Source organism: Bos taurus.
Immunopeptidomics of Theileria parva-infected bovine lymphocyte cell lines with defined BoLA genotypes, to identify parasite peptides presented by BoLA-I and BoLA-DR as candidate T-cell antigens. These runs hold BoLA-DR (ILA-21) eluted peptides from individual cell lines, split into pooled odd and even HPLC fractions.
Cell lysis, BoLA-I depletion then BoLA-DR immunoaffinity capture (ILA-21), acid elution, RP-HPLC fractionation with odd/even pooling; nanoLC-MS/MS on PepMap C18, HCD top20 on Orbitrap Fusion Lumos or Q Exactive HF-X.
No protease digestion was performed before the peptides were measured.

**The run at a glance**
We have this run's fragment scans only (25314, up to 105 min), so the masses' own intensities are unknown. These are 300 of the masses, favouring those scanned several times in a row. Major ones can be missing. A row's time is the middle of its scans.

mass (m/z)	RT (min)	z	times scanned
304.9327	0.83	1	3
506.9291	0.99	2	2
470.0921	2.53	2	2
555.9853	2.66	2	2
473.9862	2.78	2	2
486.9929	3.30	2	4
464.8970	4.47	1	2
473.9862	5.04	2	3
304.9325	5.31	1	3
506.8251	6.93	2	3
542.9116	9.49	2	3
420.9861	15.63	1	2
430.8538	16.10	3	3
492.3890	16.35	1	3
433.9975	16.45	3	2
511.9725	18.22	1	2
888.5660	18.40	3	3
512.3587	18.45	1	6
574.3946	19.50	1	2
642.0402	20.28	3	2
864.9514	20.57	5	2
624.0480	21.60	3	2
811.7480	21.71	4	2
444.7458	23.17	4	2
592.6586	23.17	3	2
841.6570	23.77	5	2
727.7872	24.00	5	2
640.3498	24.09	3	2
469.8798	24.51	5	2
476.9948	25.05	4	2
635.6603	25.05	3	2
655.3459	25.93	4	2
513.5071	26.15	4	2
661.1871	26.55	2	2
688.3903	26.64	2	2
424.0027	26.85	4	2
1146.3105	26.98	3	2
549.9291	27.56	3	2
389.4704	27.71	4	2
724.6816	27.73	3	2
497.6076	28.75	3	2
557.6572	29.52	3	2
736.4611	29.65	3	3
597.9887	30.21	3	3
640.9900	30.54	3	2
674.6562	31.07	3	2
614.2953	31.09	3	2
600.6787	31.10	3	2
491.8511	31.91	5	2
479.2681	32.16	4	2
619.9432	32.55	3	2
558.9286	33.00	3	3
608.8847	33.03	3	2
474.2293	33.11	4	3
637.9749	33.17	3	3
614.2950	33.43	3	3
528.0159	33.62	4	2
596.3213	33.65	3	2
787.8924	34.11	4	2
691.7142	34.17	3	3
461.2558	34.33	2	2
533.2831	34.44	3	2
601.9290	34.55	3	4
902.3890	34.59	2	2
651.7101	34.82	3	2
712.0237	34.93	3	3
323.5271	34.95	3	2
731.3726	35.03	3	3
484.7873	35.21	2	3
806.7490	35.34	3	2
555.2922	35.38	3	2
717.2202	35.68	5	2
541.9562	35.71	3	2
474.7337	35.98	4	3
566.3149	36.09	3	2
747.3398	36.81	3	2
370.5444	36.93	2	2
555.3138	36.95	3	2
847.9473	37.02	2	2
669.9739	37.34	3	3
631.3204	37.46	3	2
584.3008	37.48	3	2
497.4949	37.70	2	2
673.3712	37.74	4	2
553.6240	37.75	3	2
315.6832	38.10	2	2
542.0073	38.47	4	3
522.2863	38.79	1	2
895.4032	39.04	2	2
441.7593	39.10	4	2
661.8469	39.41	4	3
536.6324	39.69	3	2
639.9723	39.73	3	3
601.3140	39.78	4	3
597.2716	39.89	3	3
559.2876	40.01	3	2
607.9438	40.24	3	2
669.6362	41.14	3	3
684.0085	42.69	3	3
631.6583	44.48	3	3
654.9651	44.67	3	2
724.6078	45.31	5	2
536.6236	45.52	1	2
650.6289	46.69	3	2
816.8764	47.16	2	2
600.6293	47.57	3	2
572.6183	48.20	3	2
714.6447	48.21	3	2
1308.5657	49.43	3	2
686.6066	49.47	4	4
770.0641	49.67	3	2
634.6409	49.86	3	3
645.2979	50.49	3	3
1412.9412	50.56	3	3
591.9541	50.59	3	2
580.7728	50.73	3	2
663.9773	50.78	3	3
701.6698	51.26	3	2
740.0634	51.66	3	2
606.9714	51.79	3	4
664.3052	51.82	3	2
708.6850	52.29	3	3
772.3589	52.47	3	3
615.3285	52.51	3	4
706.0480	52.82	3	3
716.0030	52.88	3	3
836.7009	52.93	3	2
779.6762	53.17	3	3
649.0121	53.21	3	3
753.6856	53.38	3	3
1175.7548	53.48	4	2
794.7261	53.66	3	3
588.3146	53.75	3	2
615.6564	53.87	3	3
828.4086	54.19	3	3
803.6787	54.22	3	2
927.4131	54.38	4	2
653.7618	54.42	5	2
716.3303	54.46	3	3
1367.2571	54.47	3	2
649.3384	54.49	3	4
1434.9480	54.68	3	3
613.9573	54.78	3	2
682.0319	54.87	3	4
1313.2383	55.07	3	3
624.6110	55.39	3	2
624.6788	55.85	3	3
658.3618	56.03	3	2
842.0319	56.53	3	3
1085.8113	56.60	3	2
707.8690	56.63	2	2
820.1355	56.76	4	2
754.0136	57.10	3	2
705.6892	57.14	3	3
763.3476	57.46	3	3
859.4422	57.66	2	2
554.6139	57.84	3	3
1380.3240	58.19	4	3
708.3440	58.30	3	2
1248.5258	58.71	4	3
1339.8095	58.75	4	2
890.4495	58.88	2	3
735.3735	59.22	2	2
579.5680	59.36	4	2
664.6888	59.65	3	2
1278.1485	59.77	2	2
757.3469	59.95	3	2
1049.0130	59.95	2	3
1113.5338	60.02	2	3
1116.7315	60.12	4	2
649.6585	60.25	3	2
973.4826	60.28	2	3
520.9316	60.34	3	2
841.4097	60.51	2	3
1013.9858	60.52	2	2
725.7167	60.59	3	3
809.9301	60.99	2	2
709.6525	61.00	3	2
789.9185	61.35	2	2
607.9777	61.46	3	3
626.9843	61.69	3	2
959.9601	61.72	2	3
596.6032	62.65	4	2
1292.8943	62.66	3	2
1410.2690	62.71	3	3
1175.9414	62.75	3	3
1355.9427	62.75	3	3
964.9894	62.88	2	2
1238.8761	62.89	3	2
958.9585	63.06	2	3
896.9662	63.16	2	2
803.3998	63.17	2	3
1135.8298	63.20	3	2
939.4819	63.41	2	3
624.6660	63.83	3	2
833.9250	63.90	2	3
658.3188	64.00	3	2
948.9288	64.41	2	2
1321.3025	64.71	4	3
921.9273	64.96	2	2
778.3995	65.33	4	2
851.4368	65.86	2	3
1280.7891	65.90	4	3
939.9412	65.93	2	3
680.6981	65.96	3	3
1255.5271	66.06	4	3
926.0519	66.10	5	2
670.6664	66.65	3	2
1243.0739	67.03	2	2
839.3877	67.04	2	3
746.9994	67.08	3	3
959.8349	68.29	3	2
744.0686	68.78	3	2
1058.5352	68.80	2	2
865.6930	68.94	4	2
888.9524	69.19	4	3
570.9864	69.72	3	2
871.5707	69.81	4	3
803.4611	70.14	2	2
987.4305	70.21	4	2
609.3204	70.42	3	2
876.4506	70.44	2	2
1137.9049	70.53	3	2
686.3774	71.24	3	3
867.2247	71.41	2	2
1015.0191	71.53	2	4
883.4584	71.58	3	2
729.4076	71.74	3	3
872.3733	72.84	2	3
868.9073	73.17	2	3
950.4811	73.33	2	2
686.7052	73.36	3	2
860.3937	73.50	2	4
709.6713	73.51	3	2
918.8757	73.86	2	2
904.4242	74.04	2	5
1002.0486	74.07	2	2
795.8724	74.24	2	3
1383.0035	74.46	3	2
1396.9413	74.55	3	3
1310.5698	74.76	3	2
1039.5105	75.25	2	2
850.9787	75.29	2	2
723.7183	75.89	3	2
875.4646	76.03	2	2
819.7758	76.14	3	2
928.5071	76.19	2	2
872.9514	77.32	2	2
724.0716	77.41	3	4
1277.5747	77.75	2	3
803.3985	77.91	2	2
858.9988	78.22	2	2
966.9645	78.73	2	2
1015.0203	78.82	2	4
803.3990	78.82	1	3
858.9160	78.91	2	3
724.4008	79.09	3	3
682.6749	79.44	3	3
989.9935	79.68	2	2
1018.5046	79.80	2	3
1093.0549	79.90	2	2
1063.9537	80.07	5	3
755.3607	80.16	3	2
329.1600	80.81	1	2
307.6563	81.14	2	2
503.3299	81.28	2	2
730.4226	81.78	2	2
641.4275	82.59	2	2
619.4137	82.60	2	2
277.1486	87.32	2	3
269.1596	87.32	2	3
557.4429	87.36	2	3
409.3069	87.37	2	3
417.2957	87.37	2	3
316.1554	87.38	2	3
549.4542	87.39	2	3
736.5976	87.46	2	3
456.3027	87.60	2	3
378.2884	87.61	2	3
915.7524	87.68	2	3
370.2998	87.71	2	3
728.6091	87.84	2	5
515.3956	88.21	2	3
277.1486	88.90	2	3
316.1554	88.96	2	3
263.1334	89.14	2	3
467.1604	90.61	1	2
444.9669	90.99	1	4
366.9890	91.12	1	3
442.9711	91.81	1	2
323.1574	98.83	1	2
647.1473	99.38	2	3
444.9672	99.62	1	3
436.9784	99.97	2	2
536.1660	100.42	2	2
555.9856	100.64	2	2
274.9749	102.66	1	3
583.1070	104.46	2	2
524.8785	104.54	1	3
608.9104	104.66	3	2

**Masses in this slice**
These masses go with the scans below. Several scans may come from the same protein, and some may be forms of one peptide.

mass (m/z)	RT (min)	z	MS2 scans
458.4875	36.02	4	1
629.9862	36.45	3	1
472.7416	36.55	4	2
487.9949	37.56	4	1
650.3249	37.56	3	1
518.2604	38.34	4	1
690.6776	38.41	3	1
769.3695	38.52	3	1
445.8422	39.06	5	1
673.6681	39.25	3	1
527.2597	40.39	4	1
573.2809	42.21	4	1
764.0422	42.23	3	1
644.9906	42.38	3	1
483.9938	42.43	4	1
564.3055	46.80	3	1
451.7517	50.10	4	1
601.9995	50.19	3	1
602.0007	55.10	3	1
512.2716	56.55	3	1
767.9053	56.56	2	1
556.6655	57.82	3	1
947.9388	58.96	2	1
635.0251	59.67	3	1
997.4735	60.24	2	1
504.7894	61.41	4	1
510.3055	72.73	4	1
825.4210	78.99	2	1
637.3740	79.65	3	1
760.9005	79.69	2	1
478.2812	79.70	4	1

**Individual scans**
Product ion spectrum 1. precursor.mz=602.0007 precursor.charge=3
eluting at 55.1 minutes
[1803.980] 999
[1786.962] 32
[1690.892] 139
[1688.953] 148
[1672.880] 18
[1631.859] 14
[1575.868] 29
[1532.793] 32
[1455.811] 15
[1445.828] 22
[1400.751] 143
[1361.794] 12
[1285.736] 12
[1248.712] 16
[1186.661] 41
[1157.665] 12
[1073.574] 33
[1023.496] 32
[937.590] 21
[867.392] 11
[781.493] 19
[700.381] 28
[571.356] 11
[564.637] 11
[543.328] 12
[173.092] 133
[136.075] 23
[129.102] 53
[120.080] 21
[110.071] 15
Rank 1: DSRFVFDRPLPVSRL, 90%
Assignments:
y5: 571.356
y7 +PL: 781.493
y8 +R: 937.590
y12: 1445.828
y14 +SR: 1688.953
b7: 867.392
b8 +R: 1023.496
b14: 1672.880
precursor: 1803.980
immonium F: 120.080

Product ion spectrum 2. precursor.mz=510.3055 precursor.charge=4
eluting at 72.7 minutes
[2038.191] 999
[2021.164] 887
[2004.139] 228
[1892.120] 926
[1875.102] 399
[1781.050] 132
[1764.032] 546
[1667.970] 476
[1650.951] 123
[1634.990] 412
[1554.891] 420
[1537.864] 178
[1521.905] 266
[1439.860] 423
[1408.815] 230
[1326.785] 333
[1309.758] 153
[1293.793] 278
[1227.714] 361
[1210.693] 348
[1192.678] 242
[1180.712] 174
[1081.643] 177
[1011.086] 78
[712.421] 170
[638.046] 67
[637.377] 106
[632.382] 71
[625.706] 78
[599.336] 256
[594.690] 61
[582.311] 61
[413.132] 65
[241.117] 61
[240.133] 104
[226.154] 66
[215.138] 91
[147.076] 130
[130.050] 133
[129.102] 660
Rank 1: KEIIDLVLDRIRKLADQ, 50%; alternatively KELIDLVLDRIRKLADQ, 50%
The I/L forms fit the peaks equally well.
Assignments for the first candidate:
y1 +Q: 147.076
y10: 1227.714
y11 +V: 1326.785
y12 +L: 1439.860
y13 +D: 1554.891
y14 +I: 1667.970
y15 +I: 1781.050
y16³⁺ +E: 637.377
b5: 599.336
b6 +L: 712.421
b16: 1892.120
y1-NH3: 130.050
y10-NH3: 1210.693
y11-NH3: 1309.758
y13-NH3: 1537.864
y14-NH3: 1650.951
y15-NH3: 1764.032
b2-H2O: 240.133
b2-NH3: 241.117
b5-NH3: 582.311
b16-NH3: 1875.102
precursor: 2038.191

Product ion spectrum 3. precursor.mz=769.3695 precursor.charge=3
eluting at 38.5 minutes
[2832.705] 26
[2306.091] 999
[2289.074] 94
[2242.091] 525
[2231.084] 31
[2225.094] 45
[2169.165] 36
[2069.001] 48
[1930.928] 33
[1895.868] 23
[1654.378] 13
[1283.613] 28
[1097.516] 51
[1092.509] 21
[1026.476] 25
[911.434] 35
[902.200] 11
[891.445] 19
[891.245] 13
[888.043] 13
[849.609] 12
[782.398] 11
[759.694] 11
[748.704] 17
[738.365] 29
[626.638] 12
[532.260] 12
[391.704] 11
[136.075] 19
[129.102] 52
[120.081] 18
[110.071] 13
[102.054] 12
Rank 1: SPSM[+15.9949]RATYLSVADEHLRHYG, 90%
Assignments:
y4: 532.260
y6 +HL: 782.398
y6²⁺: 391.704
y7 +E: 911.434
y8 +D: 1026.476
y9 +A: 1097.516
y11 +SV: 1283.613
b17: 1930.928
b19 +HY: 2231.084
b10-H2O: 1092.509
precursor: 2306.091
immonium E: 102.054
immonium H: 110.071
immonium Y: 136.075

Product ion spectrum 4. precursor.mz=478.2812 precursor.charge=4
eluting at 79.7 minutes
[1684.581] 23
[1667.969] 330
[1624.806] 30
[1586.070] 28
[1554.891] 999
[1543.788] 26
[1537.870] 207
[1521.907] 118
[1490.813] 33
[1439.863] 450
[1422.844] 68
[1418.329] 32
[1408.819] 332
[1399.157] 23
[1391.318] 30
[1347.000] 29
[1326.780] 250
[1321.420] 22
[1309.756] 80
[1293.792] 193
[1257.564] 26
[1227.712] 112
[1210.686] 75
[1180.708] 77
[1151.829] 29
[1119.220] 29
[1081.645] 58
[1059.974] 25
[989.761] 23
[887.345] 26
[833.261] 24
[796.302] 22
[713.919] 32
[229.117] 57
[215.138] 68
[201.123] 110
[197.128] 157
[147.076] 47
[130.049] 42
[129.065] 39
Rank 1: EIIDLVLDRIRKLADQ, 45%; alternatively ELIDLVLDRIRKLADQ, 45%
The I/L forms fit the peaks equally well.
Assignments for the first candidate:
y1 +Q: 147.076
y10: 1227.712
y11 +V: 1326.780
y12 +L: 1439.863
y13 +D: 1554.891
y14 +I: 1667.969
y1-H2O: 129.065
y1-NH3: 130.049
y10-NH3: 1210.686
y11-NH3: 1309.756
y12-NH3: 1422.844
y13-NH3: 1537.870
a2: 215.138
internal-ID-CO: 201.123
internal-ID: 229.117

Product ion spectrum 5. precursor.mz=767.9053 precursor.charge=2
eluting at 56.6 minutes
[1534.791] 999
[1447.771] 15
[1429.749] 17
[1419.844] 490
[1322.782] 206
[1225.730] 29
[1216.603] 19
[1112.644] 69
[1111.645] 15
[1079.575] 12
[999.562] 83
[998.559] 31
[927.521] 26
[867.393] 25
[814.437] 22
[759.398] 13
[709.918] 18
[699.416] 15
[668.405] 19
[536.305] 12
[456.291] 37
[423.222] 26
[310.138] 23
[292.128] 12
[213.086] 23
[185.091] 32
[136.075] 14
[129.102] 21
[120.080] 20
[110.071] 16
Rank 1: DSRFVFDRPLPVS, 60%
Assignments:
y6: 668.405
b7: 867.393
b12: 1429.749
b10-NH3: 1216.603
precursor-NH3²⁺: 759.398
immonium F: 120.080
Probable co-eluting peptide: DPPLIALDKDAPLR, charge 2, m/z 767.44; its peaks: b2 213.086, b3 310.138, b4 423.222, y4 456.291, b5 536.305, y6 699.416, y7 814.437, y8 927.521, y9 998.559, y10 1111.645

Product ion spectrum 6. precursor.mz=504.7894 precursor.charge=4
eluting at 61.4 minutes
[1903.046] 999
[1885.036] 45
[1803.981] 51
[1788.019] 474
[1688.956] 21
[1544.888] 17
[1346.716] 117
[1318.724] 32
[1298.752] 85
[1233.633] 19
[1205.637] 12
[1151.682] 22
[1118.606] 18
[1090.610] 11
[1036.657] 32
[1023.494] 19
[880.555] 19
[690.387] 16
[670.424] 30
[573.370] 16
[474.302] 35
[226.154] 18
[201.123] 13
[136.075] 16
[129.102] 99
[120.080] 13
Rank 1: LDSRFVFDRPLPVSRLV, 99%
Assignments:
y4: 474.302
y5 +V: 573.370
y6 +P: 670.424
y8 +PL: 880.555
y9 +R: 1036.657
y10 +D: 1151.682
y11 +F: 1298.752
y13 +FV: 1544.888
y15 +SR: 1788.019
y16 +D: 1903.046
b10: 1233.633
b11 +L: 1346.716
y16-H2O: 1885.036
a2: 201.123
a10: 1205.637
a11: 1318.724
immonium F: 120.080

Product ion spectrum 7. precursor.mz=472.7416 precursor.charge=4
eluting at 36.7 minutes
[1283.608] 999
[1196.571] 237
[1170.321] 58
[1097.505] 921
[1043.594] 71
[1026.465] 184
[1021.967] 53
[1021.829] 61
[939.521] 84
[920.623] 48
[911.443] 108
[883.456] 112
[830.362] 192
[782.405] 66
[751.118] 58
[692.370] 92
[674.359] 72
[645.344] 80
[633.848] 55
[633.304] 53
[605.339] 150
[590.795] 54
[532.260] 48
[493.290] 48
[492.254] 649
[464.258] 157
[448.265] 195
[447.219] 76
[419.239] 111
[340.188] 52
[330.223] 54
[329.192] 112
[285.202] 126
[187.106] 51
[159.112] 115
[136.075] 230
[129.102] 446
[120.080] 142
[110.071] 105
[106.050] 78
Against scan 3, this peptide measures about 418.15 Da lighter. Shared peaks include that scan's y4, y6, y7, y8, y9 and y11.
Rank 1: RATYLSVADEHLRHYG, 99%
Assignments:
y4: 532.260
y5 +L: 645.344
y6 +H: 782.405
y7 +E: 911.443
y8 +D: 1026.465
y9 +A: 1097.505
y10 +V: 1196.571
y11 +S: 1283.608
b3 +RAT: 329.192
b4 +Y: 492.254
b5 +L: 605.339
b6 +S: 692.370
y7-H2O²⁺: 447.219
y11-H2O²⁺: 633.304
b6-H2O: 674.359
a4: 464.258
internal-SV-CO: 159.112
internal-SV: 187.106
immonium H: 110.071
immonium Y: 136.075

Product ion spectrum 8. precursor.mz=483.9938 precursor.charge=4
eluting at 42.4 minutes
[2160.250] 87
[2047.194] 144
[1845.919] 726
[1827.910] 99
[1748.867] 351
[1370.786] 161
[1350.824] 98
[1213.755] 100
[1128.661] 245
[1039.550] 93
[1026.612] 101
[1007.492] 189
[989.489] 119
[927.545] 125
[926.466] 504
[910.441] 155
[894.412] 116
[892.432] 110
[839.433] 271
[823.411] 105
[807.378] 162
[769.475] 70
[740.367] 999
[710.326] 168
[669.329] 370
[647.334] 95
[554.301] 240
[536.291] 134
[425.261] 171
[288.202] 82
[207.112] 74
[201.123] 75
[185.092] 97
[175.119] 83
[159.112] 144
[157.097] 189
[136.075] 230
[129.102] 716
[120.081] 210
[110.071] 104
Rank 1: SPSMRATYLSVADEHLR, 99%
Assignments:
y1 +R: 175.119
y2 +L: 288.202
y3 +H: 425.261
y4 +E: 554.301
y5 +D: 669.329
y6 +A: 740.367
y7 +V: 839.433
y8 +S: 926.466
y9 +L: 1039.550
y15: 1748.867
y16 +P: 1845.919
b2 +SP: 185.092
b8: 894.412
b9 +L: 1007.492
y4-H2O: 536.291
y16-H2O: 1827.910
b9-H2O: 989.489
a2: 157.097
internal-LS: 201.123
immonium H: 110.071
immonium Y: 136.075

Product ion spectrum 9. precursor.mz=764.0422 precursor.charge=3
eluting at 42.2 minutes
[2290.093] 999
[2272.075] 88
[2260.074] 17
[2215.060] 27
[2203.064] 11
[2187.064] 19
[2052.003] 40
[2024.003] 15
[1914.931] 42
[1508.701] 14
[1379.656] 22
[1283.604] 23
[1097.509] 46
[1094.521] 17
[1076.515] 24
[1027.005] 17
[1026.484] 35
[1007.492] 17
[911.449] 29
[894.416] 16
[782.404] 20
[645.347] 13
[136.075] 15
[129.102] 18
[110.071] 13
Compared with scan 3, this peptide measures about 15.98 Da lighter. Recurring here: scan 3's y6, y7, y8, y9 and y11. Moved by the same mass: scan 3's b17 to 1914.931, b19 to 2215.060.
Rank 1: SPSMRATYLSVADEHLRHYG, 99%
Assignments:
y5: 645.347
y6 +H: 782.404
y7 +E: 911.449
y8 +D: 1026.484
y9 +A: 1097.509
y11 +SV: 1283.604
y19: 2203.064
b8: 894.416
b9 +L: 1007.492
b10 +S: 1094.521
b13 +VAD: 1379.656
b14 +E: 1508.701
b17 +HLR: 1914.931
b18 +H: 2052.003
b19 +Y: 2215.060
b10-H2O: 1076.515
a18: 2024.003
a19: 2187.064
precursor: 2290.093
immonium H: 110.071
immonium Y: 136.075

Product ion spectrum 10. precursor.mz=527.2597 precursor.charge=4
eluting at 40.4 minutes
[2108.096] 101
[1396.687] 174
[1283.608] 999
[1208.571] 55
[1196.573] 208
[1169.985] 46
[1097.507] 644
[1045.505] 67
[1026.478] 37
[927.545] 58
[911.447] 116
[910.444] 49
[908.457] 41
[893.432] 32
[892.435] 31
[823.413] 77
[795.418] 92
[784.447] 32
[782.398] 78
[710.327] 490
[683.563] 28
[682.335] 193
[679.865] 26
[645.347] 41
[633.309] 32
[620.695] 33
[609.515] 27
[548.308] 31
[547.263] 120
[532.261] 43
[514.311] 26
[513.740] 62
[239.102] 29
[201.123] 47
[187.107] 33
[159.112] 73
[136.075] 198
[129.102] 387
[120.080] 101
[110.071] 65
Compared with scan 9, the neutral mass is about 184.10 Da lighter. The peaks in common include that scan's y5, y6, y7, y8, y9 and y11. Shifted by that mass: that scan's b8 to 710.327 (b6 here), b9 to 823.413 (b7 here), b10 to 910.444 (b8 here).
Rank 1: SMRATYLSVADEHLRHYG, 99%
Assignments:
y2 +YG: 239.102
y4 +RH: 532.261
y5 +L: 645.347
y6 +H: 782.398
y7 +E: 911.447
y8 +D: 1026.478
y8²⁺: 513.740
y9 +A: 1097.507
y10 +V: 1196.573
y11 +S: 1283.608
y12 +L: 1396.687
b5: 547.263
b6 +Y: 710.327
b7 +L: 823.413
b8 +S: 910.444
y11-H2O²⁺: 633.309
b8-H2O: 892.435
a6: 682.335
a7: 795.418
internal-SV-CO: 159.112
internal-SV: 187.107
internal-LS: 201.123
immonium H: 110.071
immonium Y: 136.075
b8-H2O isotope: 893.432

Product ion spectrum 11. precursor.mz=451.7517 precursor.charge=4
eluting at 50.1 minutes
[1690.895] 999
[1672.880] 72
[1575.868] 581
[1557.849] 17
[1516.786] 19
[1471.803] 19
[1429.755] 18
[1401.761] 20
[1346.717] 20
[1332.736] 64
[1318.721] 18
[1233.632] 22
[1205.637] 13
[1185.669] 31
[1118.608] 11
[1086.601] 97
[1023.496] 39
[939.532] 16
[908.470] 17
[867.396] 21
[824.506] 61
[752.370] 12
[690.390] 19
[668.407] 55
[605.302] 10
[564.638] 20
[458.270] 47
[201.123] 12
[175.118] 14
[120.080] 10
Relative to scan 6, the neutral mass is about 212.15 Da lighter. The peaks in common include scan 6's b10 and b11. Shifted by that mass: that scan's y6 to 458.270 (y4 here), y8 to 668.407 (y6 here), y9 to 824.506 (y7 here), y10 to 939.532 (y8 here), y11 to 1086.601 (y9 here).
Rank 1: LDSRFVFDRPLPVSR, 99%
Assignments:
y1 +R: 175.118
y4 +PVS: 458.270
y6 +PL: 668.407
y7 +R: 824.506
y8 +D: 939.532
y9 +F: 1086.601
y10 +V: 1185.669
y11 +F: 1332.736
y13 +SR: 1575.868
y14 +D: 1690.895
b10: 1233.632
b11 +L: 1346.717
y12-NH3: 1471.803
y13-H2O: 1557.849
y14-H2O: 1672.880
a2: 201.123
a10: 1205.637
a11: 1318.721
immonium F: 120.080

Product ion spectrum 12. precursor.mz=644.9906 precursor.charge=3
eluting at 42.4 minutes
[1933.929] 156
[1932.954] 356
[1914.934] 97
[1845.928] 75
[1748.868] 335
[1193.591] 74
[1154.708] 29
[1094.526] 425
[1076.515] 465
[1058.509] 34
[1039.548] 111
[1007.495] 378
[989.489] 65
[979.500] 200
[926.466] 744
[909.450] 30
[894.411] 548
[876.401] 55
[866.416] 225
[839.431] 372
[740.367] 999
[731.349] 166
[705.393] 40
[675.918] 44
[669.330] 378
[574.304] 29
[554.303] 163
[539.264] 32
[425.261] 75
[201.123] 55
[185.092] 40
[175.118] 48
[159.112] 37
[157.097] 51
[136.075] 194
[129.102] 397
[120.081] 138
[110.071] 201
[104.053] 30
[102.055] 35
The same neutral mass as scan 8, at another charge and at about the same time. Recurring here: scan 8's y4, y5, y6, y7, y8, y9, y15 and y16.
Rank 1: SPSMRATYLSVADEHLR, 99%
Assignments:
y1 +R: 175.118
y3 +HL: 425.261
y4 +E: 554.303
y5 +D: 669.330
y6 +A: 740.367
y7 +V: 839.431
y8 +S: 926.466
y9 +L: 1039.548
y15: 1748.868
y16 +P: 1845.928
b2 +SP: 185.092
b7: 731.349
b8 +Y: 894.411
b9 +L: 1007.495
b10 +S: 1094.526
b11 +V: 1193.591
b8-H2O: 876.401
b9-H2O: 989.489
b10-H2O: 1076.515
a2: 157.097
a8: 866.416
a9: 979.500
precursor: 1932.954
internal-LS: 201.123
immonium E: 102.055
immonium M: 104.053
immonium H: 110.071
immonium Y: 136.075

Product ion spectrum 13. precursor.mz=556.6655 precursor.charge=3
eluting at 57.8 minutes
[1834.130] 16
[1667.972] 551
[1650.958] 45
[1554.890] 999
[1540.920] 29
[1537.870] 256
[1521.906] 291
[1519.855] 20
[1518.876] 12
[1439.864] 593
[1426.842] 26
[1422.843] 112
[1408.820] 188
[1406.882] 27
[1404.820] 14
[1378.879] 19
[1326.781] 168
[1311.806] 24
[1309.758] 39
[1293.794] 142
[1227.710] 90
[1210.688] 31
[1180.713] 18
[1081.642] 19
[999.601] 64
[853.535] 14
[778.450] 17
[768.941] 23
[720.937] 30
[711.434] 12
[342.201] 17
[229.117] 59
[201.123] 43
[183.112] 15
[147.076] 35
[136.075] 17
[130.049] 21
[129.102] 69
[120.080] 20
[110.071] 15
Rank 1: IDLVLDRIRKLADQ, 99%
Assignments:
y1 +Q: 147.076
y8: 999.601
y10 +LD: 1227.710
y11 +V: 1326.781
y12 +L: 1439.864
y13 +D: 1554.890
b2 +ID: 229.117
b3 +L: 342.201
b12: 1406.882
b13 +D: 1521.906
y1-NH3: 130.049
y10-NH3: 1210.688
y11-NH3: 1309.758
y12-NH3: 1422.843
y12-H2O²⁺: 711.434
y13-NH3: 1537.870
y13-H2O²⁺: 768.941
a2: 201.123
a12: 1378.879
precursor: 1667.972

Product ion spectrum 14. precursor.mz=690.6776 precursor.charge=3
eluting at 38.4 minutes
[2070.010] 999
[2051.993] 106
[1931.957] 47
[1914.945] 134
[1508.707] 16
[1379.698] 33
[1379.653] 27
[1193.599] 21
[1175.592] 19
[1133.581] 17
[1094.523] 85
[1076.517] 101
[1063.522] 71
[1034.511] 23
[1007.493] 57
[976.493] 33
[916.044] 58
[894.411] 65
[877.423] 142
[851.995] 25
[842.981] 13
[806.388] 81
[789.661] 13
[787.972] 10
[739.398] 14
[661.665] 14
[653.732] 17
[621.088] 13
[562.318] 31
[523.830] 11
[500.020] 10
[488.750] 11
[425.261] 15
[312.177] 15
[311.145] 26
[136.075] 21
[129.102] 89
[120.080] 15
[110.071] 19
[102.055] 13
Against scan 12, this peptide measures about 137.06 Da heavier. Shared peaks include scan 12's b8, b9, b10 and b11. Shifted by that mass: scan 12's y1 to 312.177 (y2 here), y3 to 562.318 (y4 here), y5 to 806.388 (y6 here), y6 to 877.423 (y7 here), y7 to 976.493 (y8 here).
Rank 1: SPSMRATYLSVADEHLRH, 99%
Assignments:
y2 +RH: 312.177
y3 +L: 425.261
y4 +H: 562.318
y6 +DE: 806.388
y7 +A: 877.423
y8 +V: 976.493
y8²⁺: 488.750
y9 +S: 1063.522
y17³⁺: 661.665
b8: 894.411
b9 +L: 1007.493
b10 +S: 1094.523
b11 +V: 1193.599
b13 +AD: 1379.653
b14 +E: 1508.707
b17 +HLR: 1914.945
b10-H2O: 1076.517
b11-H2O: 1175.592
precursor: 2070.010
immonium E: 102.055
immonium H: 110.071
immonium Y: 136.075

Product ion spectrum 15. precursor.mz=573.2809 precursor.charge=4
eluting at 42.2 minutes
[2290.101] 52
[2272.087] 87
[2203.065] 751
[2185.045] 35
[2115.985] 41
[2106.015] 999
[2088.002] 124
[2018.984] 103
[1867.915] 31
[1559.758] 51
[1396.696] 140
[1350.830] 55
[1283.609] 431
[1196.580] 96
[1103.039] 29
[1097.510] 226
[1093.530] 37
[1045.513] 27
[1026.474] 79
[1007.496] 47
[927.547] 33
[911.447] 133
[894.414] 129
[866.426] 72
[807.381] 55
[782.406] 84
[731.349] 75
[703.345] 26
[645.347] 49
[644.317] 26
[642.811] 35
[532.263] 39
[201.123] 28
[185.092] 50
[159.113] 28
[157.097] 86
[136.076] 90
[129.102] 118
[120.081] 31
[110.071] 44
Same neutral mass as scan 9, at another charge and at about the same time. The peaks in common include scan 9's b9, y5, y6, y7, y8, y9, y11 and y19.
Rank 1: SPSMRATYLSVADEHLRHYG, 99%
Assignments:
y4: 532.263
y5 +L: 645.347
y6 +H: 782.406
y7 +E: 911.447
y8 +D: 1026.474
y9 +A: 1097.510
y10 +V: 1196.580
y11 +S: 1283.609
y12 +L: 1396.696
y13 +Y: 1559.758
y15²⁺ +AT: 866.426
y17 +MR: 2018.984
y18 +S: 2106.015
y19 +P: 2203.065
b2 +SP: 185.092
b7: 731.349
b8 +Y: 894.414
b9 +L: 1007.496
y18-H2O: 2088.002
y19-H2O: 2185.045
y19-NH3²⁺: 1093.530
a2: 157.097
precursor: 2290.101
internal-LS: 201.123
internal-PSMRAT: 644.317
immonium H: 110.071
immonium Y: 136.076

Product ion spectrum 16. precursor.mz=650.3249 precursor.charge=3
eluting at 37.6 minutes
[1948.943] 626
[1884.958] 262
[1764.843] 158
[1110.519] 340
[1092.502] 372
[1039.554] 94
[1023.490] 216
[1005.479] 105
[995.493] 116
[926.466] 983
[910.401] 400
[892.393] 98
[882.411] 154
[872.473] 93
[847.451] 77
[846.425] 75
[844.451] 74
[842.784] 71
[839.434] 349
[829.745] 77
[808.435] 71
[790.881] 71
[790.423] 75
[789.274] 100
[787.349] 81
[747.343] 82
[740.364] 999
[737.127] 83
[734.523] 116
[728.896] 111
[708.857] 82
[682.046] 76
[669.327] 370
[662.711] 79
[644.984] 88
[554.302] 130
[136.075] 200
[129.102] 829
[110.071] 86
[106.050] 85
Against scan 12, this peptide measures about 16.00 Da heavier. Recurring here: scan 12's y4, y5, y6, y7, y8 and y9. Moved by the same mass: that scan's b7 to 747.343, b8 to 910.401, b9 to 1023.490, b10 to 1110.519, y15 to 1764.843.
Rank 1: SPSM[+15.9949]RATYLSVADEHLR, 99%
Assignments:
y4: 554.302
y5 +D: 669.327
y6 +A: 740.364
y7 +V: 839.434
y8 +S: 926.466
y9 +L: 1039.554
y15: 1764.843
b7: 747.343
b8 +Y: 910.401
b9 +L: 1023.490
b10 +S: 1110.519
b8-H2O: 892.393
b9-H2O: 1005.479
b10-H2O: 1092.502
a8: 882.411
a9: 995.493
precursor: 1948.943
immonium H: 110.071
immonium Y: 136.075

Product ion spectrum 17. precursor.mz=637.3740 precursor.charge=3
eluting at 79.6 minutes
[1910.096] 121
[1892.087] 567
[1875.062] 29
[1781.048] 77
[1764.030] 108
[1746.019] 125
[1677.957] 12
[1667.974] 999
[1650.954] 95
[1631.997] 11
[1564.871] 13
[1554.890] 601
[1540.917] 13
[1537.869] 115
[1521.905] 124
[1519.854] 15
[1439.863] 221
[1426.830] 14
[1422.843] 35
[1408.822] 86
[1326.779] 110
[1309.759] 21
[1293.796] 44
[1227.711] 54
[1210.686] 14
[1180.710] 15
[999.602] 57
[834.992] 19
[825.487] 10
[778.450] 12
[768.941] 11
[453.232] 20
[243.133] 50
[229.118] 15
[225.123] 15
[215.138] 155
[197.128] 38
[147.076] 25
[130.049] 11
Rank 1: EIIDLVLDRIRKLADQ, 50%; alternatively ELIDLVLDRIRKLADQ, 50%
The I/L forms fit the peaks equally well.
Assignments for the first candidate:
y1 +Q: 147.076
y8: 999.602
y10 +LD: 1227.711
y11 +V: 1326.779
y12 +L: 1439.863
y13 +D: 1554.890
y14 +I: 1667.974
y15 +I: 1781.048
b2 +EI: 243.133
b15: 1764.030
y1-NH3: 130.049
y7-H2O: 825.487
y10-NH3: 1210.686
y11-NH3: 1309.759
y12-NH3: 1422.843
y13-NH3: 1537.869
y13-H2O²⁺: 768.941
y14-NH3: 1650.954
b2-H2O: 225.123
b4-H2O: 453.232
b15-H2O: 1746.019
a2: 215.138
precursor: 1910.096
internal-ID: 229.118

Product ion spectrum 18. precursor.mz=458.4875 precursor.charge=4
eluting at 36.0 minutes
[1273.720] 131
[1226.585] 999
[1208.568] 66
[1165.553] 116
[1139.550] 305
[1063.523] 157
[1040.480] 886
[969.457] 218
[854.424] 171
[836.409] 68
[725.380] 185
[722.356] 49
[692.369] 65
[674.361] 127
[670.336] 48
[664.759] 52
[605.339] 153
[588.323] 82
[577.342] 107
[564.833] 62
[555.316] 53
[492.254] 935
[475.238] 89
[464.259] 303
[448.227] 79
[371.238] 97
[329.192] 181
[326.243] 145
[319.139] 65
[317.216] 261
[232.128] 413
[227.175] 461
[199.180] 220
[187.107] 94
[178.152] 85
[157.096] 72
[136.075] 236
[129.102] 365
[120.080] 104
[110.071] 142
Relative to scan 7, this peptide measures about 57.02 Da lighter. The peaks in common include that scan's b3, b4, b5 and b6. Shifted by that mass: that scan's y4 to 475.238 (y3 here), y5 to 588.323 (y4 here), y6 to 725.380 (y5 here), y7 to 854.424 (y6 here), y8 to 969.457 (y7 here).
Rank 1: RATYLSVADEHLRHY, 99%
Assignments:
y2 +HY: 319.139
y3 +R: 475.238
y4 +L: 588.323
y5 +H: 725.380
y6 +E: 854.424
y7 +D: 969.457
y8 +A: 1040.480
y9 +V: 1139.550
y10 +S: 1226.585
y11²⁺ +L: 670.336
b3 +RAT: 329.192
b4 +Y: 492.254
b5 +L: 605.339
b6 +S: 692.369
y6-H2O: 836.409
y10-H2O: 1208.568
b6-H2O: 674.361
a4: 464.259
a5: 577.342
internal-SV: 187.107
immonium H: 110.071
immonium Y: 136.075

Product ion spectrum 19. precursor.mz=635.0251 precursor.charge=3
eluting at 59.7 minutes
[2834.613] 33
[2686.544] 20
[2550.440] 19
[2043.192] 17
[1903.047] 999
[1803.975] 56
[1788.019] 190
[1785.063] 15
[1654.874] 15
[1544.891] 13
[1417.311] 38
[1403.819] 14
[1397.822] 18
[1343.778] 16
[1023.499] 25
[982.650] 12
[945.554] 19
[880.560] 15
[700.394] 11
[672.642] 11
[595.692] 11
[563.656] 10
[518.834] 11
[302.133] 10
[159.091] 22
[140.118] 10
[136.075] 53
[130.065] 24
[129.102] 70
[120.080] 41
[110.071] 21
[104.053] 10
Relative to scan 1, this peptide measures about 99.07 Da heavier. Shared peaks include scan 1's b8. Shifted by that mass: scan 1's y7 to 880.560 (y8 here), y12 to 1544.891 (y13 here), y14 to 1788.019 (y15 here).
Rank 1: DSRFVFDRPLPVSRLV, 90%
Assignments:
y8: 880.560
y9²⁺ +R: 518.834
y12 +VFD: 1397.822
y13 +F: 1544.891
y15 +SR: 1788.019
b8: 1023.499
b14-H2O: 1654.874
precursor: 1903.047
immonium F: 120.080

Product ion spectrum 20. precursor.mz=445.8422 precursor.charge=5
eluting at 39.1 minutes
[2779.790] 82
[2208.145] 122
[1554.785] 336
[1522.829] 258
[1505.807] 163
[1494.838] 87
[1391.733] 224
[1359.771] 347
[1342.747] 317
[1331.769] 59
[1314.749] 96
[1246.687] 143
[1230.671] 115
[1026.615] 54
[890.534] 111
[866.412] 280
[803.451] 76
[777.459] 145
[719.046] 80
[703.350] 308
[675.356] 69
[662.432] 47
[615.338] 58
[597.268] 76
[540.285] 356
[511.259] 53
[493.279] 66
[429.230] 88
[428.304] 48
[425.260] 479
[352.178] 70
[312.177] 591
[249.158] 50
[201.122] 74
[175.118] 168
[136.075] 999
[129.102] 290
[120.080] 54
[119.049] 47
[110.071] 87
Rank 1: KQRDFKKLSDLYYDIHR, 99%
Assignments:
y1 +R: 175.118
y2 +H: 312.177
y3 +I: 425.260
y4 +D: 540.285
y5 +Y: 703.350
y5²⁺: 352.178
y6 +Y: 866.412
b5: 675.356
b6 +K: 803.451
b10: 1246.687
b11 +L: 1359.771
b12 +Y: 1522.829
b2-H2O²⁺: 120.080
b4-NH3: 511.259
b8-H2O: 1026.615
b10-NH3²⁺: 615.338
b11-NH3: 1342.747
b12-NH3: 1505.807
a11: 1331.769
a12: 1494.838
internal-LS: 201.122
internal-LSDL: 429.230
immonium H: 110.071
immonium Y: 136.075

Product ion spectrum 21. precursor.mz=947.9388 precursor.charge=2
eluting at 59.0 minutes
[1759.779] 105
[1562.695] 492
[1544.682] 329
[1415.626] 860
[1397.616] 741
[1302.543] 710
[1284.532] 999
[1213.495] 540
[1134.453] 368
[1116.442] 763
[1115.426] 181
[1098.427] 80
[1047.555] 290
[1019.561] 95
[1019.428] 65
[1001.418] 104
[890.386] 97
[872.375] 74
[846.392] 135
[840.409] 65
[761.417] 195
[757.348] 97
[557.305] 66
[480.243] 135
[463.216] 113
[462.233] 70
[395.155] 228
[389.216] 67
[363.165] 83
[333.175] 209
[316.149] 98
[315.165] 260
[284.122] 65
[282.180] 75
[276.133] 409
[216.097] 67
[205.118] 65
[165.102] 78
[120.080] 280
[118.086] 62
Rank 1: EPADYKADEDPALFQSV, 99%
Assignments:
y1 +V: 118.086
y2 +S: 205.118
y3 +Q: 333.175
y4 +F: 480.243
y7 +PAL: 761.417
b8: 890.386
b9 +E: 1019.428
b10 +D: 1134.453
b12 +PA: 1302.543
b13 +L: 1415.626
b14 +F: 1562.695
y3-H2O: 315.165
y3-NH3: 316.149
y4-H2O: 462.233
y4-NH3: 463.216
b4-H2O: 395.155
b7-H2O: 757.348
b8-H2O: 872.375
b9-H2O: 1001.418
b10-H2O: 1116.442
b11-H2O: 1213.495
b12-H2O: 1284.532
b13-H2O: 1397.616
b14-H2O: 1544.682
b16-H2O: 1759.779
internal-QS: 216.097
internal-FQ: 276.133
internal-PAL: 282.180
internal-PAD: 284.122
internal-FQS: 363.165
internal-LFQ: 389.216
internal-PALFQ: 557.305
immonium F: 120.080

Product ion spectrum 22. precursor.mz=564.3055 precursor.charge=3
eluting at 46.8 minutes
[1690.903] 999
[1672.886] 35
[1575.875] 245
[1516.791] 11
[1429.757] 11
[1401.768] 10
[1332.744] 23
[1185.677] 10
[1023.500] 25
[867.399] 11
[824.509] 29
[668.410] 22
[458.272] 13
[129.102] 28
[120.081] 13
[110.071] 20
Relative to scan 11, this peptide measures about 113.08 Da lighter. The peaks in common include that scan's y4, y6, y7, y10, y11 and y13.
Rank 1: DSRFVFDRPLPVSR, 99%
Assignments:
y4: 458.272
y6 +PL: 668.410
y7 +R: 824.509
y10 +VFD: 1185.677
y11 +F: 1332.744
y13 +SR: 1575.875
b7: 867.399
b8 +R: 1023.500
b12: 1429.757
b13 +S: 1516.791
a12: 1401.768
precursor: 1690.903
immonium F: 120.081

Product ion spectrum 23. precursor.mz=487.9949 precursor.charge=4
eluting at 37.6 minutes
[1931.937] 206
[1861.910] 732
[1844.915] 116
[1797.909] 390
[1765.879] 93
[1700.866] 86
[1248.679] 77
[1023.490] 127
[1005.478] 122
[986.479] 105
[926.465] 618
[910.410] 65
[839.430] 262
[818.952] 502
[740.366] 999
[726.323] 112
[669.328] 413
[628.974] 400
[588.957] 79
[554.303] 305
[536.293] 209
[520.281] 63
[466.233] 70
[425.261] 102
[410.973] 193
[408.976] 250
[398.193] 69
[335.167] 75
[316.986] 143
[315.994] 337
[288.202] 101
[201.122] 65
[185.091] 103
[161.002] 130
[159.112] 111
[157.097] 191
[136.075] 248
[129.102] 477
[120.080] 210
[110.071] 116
Same neutral mass as scan 16, in a different charge state and at about the same time. The peaks in common include that scan's b8, b9, y4, y5, y6, y7 and y8.
Rank 1: SPSM[+15.9949]RATYLSVADEHLR, 99%
Assignments:
y2 +LR: 288.202
y3 +H: 425.261
y4 +E: 554.303
y5 +D: 669.328
y5²⁺: 335.167
y6 +A: 740.366
y7 +V: 839.430
y8 +S: 926.465
y9²⁺ +L: 520.281
y15³⁺: 588.957
y16 +P: 1861.910
y16⁴⁺: 466.233
b2 +SP: 185.091
b8: 910.410
b9 +L: 1023.490
y4-H2O: 536.293
y15-CH4SO: 1700.866
y16-CH4SO: 1797.909
b9-H2O: 1005.478
a2: 157.097
internal-LS: 201.122
immonium H: 110.071
immonium Y: 136.075

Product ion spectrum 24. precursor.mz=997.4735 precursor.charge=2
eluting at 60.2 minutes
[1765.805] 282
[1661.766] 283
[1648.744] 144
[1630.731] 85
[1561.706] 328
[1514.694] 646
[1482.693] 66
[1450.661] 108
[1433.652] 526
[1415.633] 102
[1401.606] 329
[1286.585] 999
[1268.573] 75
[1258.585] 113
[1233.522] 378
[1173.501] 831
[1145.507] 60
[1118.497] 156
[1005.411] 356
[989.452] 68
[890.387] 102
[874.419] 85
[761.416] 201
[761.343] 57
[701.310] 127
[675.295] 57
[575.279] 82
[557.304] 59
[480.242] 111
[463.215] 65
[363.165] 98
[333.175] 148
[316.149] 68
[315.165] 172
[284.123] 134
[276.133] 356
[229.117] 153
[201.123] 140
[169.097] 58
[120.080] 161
Relative to scan 21, this peptide measures about 99.07 Da heavier. Shared peaks include that scan's y3, y4 and y7. Shifted by that mass: scan 21's b8 to 989.452 (b9 here), b9 to 1118.497 (b10 here), b10 to 1233.522 (b11 here), b12 to 1401.606 (b13 here), b13 to 1514.694 (b14 here).
Rank 1: VEPADYKADEDPALFQSV, 99%
Assignments:
y3 +QSV: 333.175
y4 +F: 480.242
y7 +PAL: 761.416
y13: 1482.693
y16 +PAD: 1765.805
b2 +VE: 229.117
b6: 675.295
b8 +KA: 874.419
b9 +D: 989.452
b10 +E: 1118.497
b11 +D: 1233.522
b13 +PA: 1401.606
b13²⁺: 701.310
b14 +L: 1514.694
b15 +F: 1661.766
y3-H2O: 315.165
y3-NH3: 316.149
y4-NH3: 463.215
a2: 201.123
internal-PA: 169.097
internal-FQ: 276.133
internal-PAD: 284.123
internal-FQS: 363.165
internal-PALFQ: 557.304
internal-PADYK: 575.279
immonium F: 120.080

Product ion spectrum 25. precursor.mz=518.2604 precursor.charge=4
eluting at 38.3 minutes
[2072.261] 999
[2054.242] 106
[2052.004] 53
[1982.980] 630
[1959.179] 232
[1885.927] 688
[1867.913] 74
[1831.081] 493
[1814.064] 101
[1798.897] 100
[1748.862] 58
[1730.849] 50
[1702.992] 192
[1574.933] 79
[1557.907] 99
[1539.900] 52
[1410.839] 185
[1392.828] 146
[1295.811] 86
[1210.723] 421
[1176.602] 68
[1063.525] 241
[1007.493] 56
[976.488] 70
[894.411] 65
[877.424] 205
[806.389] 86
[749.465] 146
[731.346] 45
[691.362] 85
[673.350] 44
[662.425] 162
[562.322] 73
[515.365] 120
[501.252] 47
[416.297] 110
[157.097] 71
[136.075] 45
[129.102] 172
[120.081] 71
Same neutral mass as scan 14, at another charge and at about the same time. Recurring here: scan 14's b8, b9, y4, y6, y7, y8 and y9.
Rank 1: SPSMRATYLSVADEHLRH, 99%
Assignments:
y4: 562.322
y5 +E: 691.362
y6 +D: 806.389
y7 +A: 877.424
y8 +V: 976.488
y9 +S: 1063.525
y10 +L: 1176.602
y15: 1798.897
y16 +S: 1885.927
y17 +P: 1982.980
b7: 731.346
b8 +Y: 894.411
b9 +L: 1007.493
y5-H2O: 673.350
y16-H2O: 1867.913
a2: 157.097
immonium Y: 136.075
Probable co-eluting peptide: LKKQILRTDNISFVLKR, charge 4, m/z 518.82; its peaks: y3 416.297, y4 515.365, y6 749.465, b10 1210.723, b12 1410.839, b13 1557.907, y13 1574.933, y14 1702.992, y15 1831.081, y16 1959.179

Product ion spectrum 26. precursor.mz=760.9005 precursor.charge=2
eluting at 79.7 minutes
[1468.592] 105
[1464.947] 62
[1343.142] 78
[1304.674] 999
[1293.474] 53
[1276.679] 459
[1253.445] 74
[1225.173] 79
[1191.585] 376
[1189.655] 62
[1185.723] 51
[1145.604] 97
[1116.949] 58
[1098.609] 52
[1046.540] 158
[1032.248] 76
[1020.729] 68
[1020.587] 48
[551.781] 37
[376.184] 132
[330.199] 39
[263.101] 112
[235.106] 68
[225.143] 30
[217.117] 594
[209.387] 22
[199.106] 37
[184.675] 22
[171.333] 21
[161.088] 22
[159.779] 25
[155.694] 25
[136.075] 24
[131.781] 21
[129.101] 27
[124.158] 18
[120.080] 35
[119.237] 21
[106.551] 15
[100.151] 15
Rank 1: DFIVWMRTAALPT, 90%
Assignments:
y2 +PT: 217.117
y3 +L: 330.199
y9: 1046.540
y10 +V: 1145.604
b2 +DF: 263.101
b3 +I: 376.184
b10: 1191.585
b11 +L: 1304.674
y2-H2O: 199.106
b9-H2O²⁺: 551.781
a2: 235.106
a11: 1276.679
immonium F: 120.080

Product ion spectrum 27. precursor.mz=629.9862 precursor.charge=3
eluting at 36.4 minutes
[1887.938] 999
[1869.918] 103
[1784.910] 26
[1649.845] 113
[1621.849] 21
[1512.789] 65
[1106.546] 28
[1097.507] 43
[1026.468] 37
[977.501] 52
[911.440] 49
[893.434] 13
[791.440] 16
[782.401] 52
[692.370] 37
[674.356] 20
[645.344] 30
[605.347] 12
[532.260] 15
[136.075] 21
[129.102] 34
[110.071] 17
Same neutral mass as scan 7, at another charge and at about the same time. The peaks in common include that scan's b6, y4, y5, y6, y7, y8 and y9.
Rank 1: RATYLSVADEHLRHYG, 99%
Assignments:
y4: 532.260
y5 +L: 645.344
y6 +H: 782.401
y7 +E: 911.440
y8 +D: 1026.468
y9 +A: 1097.507
b6: 692.370
b7 +V: 791.440
b9 +AD: 977.501
b10 +E: 1106.546
b13 +HLR: 1512.789
b14 +H: 1649.845
y7-H2O: 893.434
b6-H2O: 674.356
a14: 1621.849
precursor: 1887.938
immonium H: 110.071
immonium Y: 136.075

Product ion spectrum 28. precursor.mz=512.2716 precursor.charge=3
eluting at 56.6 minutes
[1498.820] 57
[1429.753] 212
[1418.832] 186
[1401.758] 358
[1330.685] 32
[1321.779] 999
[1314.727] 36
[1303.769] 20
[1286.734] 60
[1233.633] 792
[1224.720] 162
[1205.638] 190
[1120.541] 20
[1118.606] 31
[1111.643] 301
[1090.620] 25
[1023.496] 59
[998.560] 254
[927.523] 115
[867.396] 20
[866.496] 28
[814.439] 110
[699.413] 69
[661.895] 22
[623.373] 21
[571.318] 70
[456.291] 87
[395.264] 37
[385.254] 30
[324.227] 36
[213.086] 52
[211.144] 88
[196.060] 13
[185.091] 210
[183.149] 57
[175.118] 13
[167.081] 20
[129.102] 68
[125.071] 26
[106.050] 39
Relative to scan 22, this peptide measures about 156.10 Da lighter. The peaks in common include scan 22's b7, b8 and b12.
Rank 1: DSRFVFDRPLPVS, 99%
Assignments:
y1 +S: 106.050
b7: 867.396
b8 +R: 1023.496
b9 +P: 1120.541
b10 +L: 1233.633
b11 +P: 1330.685
b12 +V: 1429.753
y11-H2O: 1314.727
y12-H2O: 1401.758
a10: 1205.638

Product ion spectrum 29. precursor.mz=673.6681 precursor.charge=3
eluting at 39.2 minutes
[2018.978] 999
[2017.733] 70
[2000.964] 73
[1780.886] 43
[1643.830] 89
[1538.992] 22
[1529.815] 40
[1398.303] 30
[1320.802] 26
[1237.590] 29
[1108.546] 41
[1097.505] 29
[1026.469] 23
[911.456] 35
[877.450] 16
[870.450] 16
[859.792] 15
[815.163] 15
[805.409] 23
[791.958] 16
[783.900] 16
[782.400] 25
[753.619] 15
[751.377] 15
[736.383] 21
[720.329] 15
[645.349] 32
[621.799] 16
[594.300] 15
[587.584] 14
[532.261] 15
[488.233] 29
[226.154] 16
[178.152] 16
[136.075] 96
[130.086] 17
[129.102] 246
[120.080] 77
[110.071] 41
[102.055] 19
Relative to scan 10, the neutral mass is about 87.03 Da lighter. Shared peaks include scan 10's y4, y5, y6, y7, y8 and y9. Moved by the same mass: that scan's b7 to 736.383 (b6 here).
Rank 1: MRATYLSVADEHLRHYG, 99%
Assignments:
y4: 532.261
y5 +L: 645.349
y6 +H: 782.400
y7 +E: 911.456
y8 +D: 1026.469
y9 +A: 1097.505
b6: 736.383
b10: 1108.546
b11 +E: 1237.590
b14 +HLR: 1643.830
b15 +H: 1780.886
b7-H2O: 805.409
precursor: 2018.978
immonium E: 102.055
immonium H: 110.071
immonium Y: 136.075

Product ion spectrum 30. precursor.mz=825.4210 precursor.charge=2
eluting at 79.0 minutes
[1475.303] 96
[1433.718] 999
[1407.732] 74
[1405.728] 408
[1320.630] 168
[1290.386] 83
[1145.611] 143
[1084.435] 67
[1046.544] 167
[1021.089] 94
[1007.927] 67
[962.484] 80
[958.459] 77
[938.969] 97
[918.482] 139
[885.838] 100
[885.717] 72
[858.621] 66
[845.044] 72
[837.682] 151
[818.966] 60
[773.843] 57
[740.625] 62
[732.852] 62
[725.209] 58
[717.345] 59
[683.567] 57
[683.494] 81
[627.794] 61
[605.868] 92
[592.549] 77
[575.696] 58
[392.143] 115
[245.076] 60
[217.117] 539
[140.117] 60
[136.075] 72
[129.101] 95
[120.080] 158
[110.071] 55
Relative to scan 26, this peptide measures about 129.04 Da heavier. The peaks in common include that scan's y2, y9 and y10. Shifted by that mass: that scan's b2 to 392.143 (b3 here), b10 to 1320.630 (b11 here), b11 to 1433.718 (b12 here).
Rank 1: EDFIVWMRTAALPT, 90%
Assignments:
y2 +PT: 217.117
y9: 1046.544
y10 +V: 1145.611
b2 +ED: 245.076
b3 +F: 392.143
b11: 1320.630
b12 +L: 1433.718
a12: 1405.728
immonium F: 120.080

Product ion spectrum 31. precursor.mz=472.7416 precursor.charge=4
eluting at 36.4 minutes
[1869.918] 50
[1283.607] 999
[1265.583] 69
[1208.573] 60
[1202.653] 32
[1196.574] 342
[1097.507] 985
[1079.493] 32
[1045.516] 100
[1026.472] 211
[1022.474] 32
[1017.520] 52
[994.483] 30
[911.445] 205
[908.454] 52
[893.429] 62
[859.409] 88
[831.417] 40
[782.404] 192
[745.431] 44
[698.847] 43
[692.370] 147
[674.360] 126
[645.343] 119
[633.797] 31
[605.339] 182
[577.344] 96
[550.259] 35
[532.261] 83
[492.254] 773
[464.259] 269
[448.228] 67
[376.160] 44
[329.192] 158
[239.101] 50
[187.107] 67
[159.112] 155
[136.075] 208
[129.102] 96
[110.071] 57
Same precursor as scan 7 and at about the same time. Shared peaks include scan 7's y4, y5, y6, y7, y8, y9, y10 and y11.
Rank 1: RATYLSVADEHLRHYG, 99%
Assignments:
y2 +YG: 239.101
y3 +H: 376.160
y4 +R: 532.261
y5 +L: 645.343
y6 +H: 782.404
y7 +E: 911.445
y8 +D: 1026.472
y9 +A: 1097.507
y10 +V: 1196.574
y11 +S: 1283.607
y12²⁺ +L: 698.847
b3 +RAT: 329.192
b4 +Y: 492.254
b5 +L: 605.339
b6 +S: 692.370
y7-H2O: 893.429
y9-H2O: 1079.493
y11-NH3²⁺: 633.797
b6-H2O: 674.360
a4: 464.259
a5: 577.344
internal-SV-CO: 159.112
internal-SV: 187.107
immonium H: 110.071
immonium Y: 136.075

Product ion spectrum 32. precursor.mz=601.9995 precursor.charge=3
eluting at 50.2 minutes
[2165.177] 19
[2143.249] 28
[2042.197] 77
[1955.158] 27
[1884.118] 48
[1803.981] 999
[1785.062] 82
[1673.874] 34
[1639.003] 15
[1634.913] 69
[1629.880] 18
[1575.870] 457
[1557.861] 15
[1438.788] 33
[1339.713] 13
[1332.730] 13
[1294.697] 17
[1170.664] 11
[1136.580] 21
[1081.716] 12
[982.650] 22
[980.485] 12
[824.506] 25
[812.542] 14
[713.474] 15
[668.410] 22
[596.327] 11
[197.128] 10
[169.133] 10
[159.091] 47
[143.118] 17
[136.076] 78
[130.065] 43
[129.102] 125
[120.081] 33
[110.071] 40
The same neutral mass as scan 11, in a different charge state and at about the same time. Shared peaks include that scan's y6, y7, y11 and y13.
Rank 1: LDSRFVFDRPLPVSR, 90%
Assignments:
y6: 668.410
y7 +R: 824.506
y11: 1332.730
y13 +SR: 1575.870
b8: 980.485
b9 +R: 1136.580
b14: 1629.880
y13-H2O: 1557.861
y14-NH3: 1673.874
precursor-NH3³⁺: 596.327
precursor: 1803.981
immonium F: 120.081

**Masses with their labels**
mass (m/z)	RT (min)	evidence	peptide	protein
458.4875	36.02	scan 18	RATYLSVADEHLRHY	TTYH2
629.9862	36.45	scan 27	RATYLSVADEHLRHYG	TTYH2
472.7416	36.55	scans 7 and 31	RATYLSVADEHLRHYG	TTYH2
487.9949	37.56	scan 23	SPSM[+15.9949]RATYLSVADEHLR	TTYH2
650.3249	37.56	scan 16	SPSM[+15.9949]RATYLSVADEHLR	TTYH2
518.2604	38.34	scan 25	SPSMRATYLSVADEHLRH	TTYH2
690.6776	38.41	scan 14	SPSMRATYLSVADEHLRH	TTYH2
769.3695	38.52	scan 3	SPSM[+15.9949]RATYLSVADEHLRHYG	TTYH2
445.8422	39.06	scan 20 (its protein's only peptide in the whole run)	KQRDFKKLSDLYYDIHR	DOCK10 (rests on one peptide)
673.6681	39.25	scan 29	MRATYLSVADEHLRHYG	TTYH2
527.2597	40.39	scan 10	SMRATYLSVADEHLRHYG	TTYH2
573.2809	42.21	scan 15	SPSMRATYLSVADEHLRHYG	TTYH2
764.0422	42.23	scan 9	SPSMRATYLSVADEHLRHYG	TTYH2
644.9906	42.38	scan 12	SPSMRATYLSVADEHLR	TTYH2
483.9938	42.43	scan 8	SPSMRATYLSVADEHLR	TTYH2
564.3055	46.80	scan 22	DSRFVFDRPLPVSR	PSMA1
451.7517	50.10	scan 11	LDSRFVFDRPLPVSR	PSMA1
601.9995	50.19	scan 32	LDSRFVFDRPLPVSR	PSMA1
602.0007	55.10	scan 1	DSRFVFDRPLPVSRL	PSMA1
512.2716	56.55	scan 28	DSRFVFDRPLPVS	PSMA1
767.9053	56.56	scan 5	DSRFVFDRPLPVS (uncertain)	PSMA1, if the peptide is right
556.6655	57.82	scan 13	IDLVLDRIRKLADQ	Tubulin alpha-1B chain (P81947) (or a close relative)
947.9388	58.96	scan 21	EPADYKADEDPALFQSV	PITPNB
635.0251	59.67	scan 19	DSRFVFDRPLPVSRLV	PSMA1
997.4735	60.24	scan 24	VEPADYKADEDPALFQSV	PITPNB
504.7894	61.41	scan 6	LDSRFVFDRPLPVSRLV	PSMA1
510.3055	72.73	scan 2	KEIIDLVLDRIRKLADQ (I or L uncertain)	Tubulin alpha-1B chain (P81947) (or a close relative)
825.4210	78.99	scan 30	EDFIVWMRTAALPT	TMEM30A
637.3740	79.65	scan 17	EIIDLVLDRIRKLADQ (I or L uncertain)	Tubulin alpha-1B chain (P81947) (or a close relative)
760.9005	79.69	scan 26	DFIVWMRTAALPT	TMEM30A
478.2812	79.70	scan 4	EIIDLVLDRIRKLADQ (I or L uncertain)	Tubulin alpha-1B chain (P81947) (or a close relative)

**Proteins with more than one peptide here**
- Scans 1, 6, 11, 19, 22, 28 and 32: 6 peptides of Proteasome subunit alpha type-1 (PSMA1, Q3T0X5). These scans cover residues 93-109 of its 263 residues. Scan 5 may belong here too.
- Scans 2, 4, 13 and 17: 3 peptides of Tubulin alpha-1B chain (P81947). These scans cover residues 112-128 of its 451 residues. Each could also come from a close relative.
- Scans 3, 7, 8, 9, 10, 12, 14, 15, 16, 18, 23, 25, 27, 29 and 31: 7 peptides of Protein tweety homolog (TTYH2, A7YWH0). These scans cover residues 509-528 of its 533 residues.
- Scans 21 and 24: 2 peptides of Phosphatidylinositol transfer protein beta isoform (PITPNB, Q9TR36). These scans cover residues 149-166 of its 271 residues.
- Scans 26 and 30: 2 peptides of Cell cycle control protein 50A (TMEM30A, Q17QL5). These scans cover residues 255-268 of its 361 residues.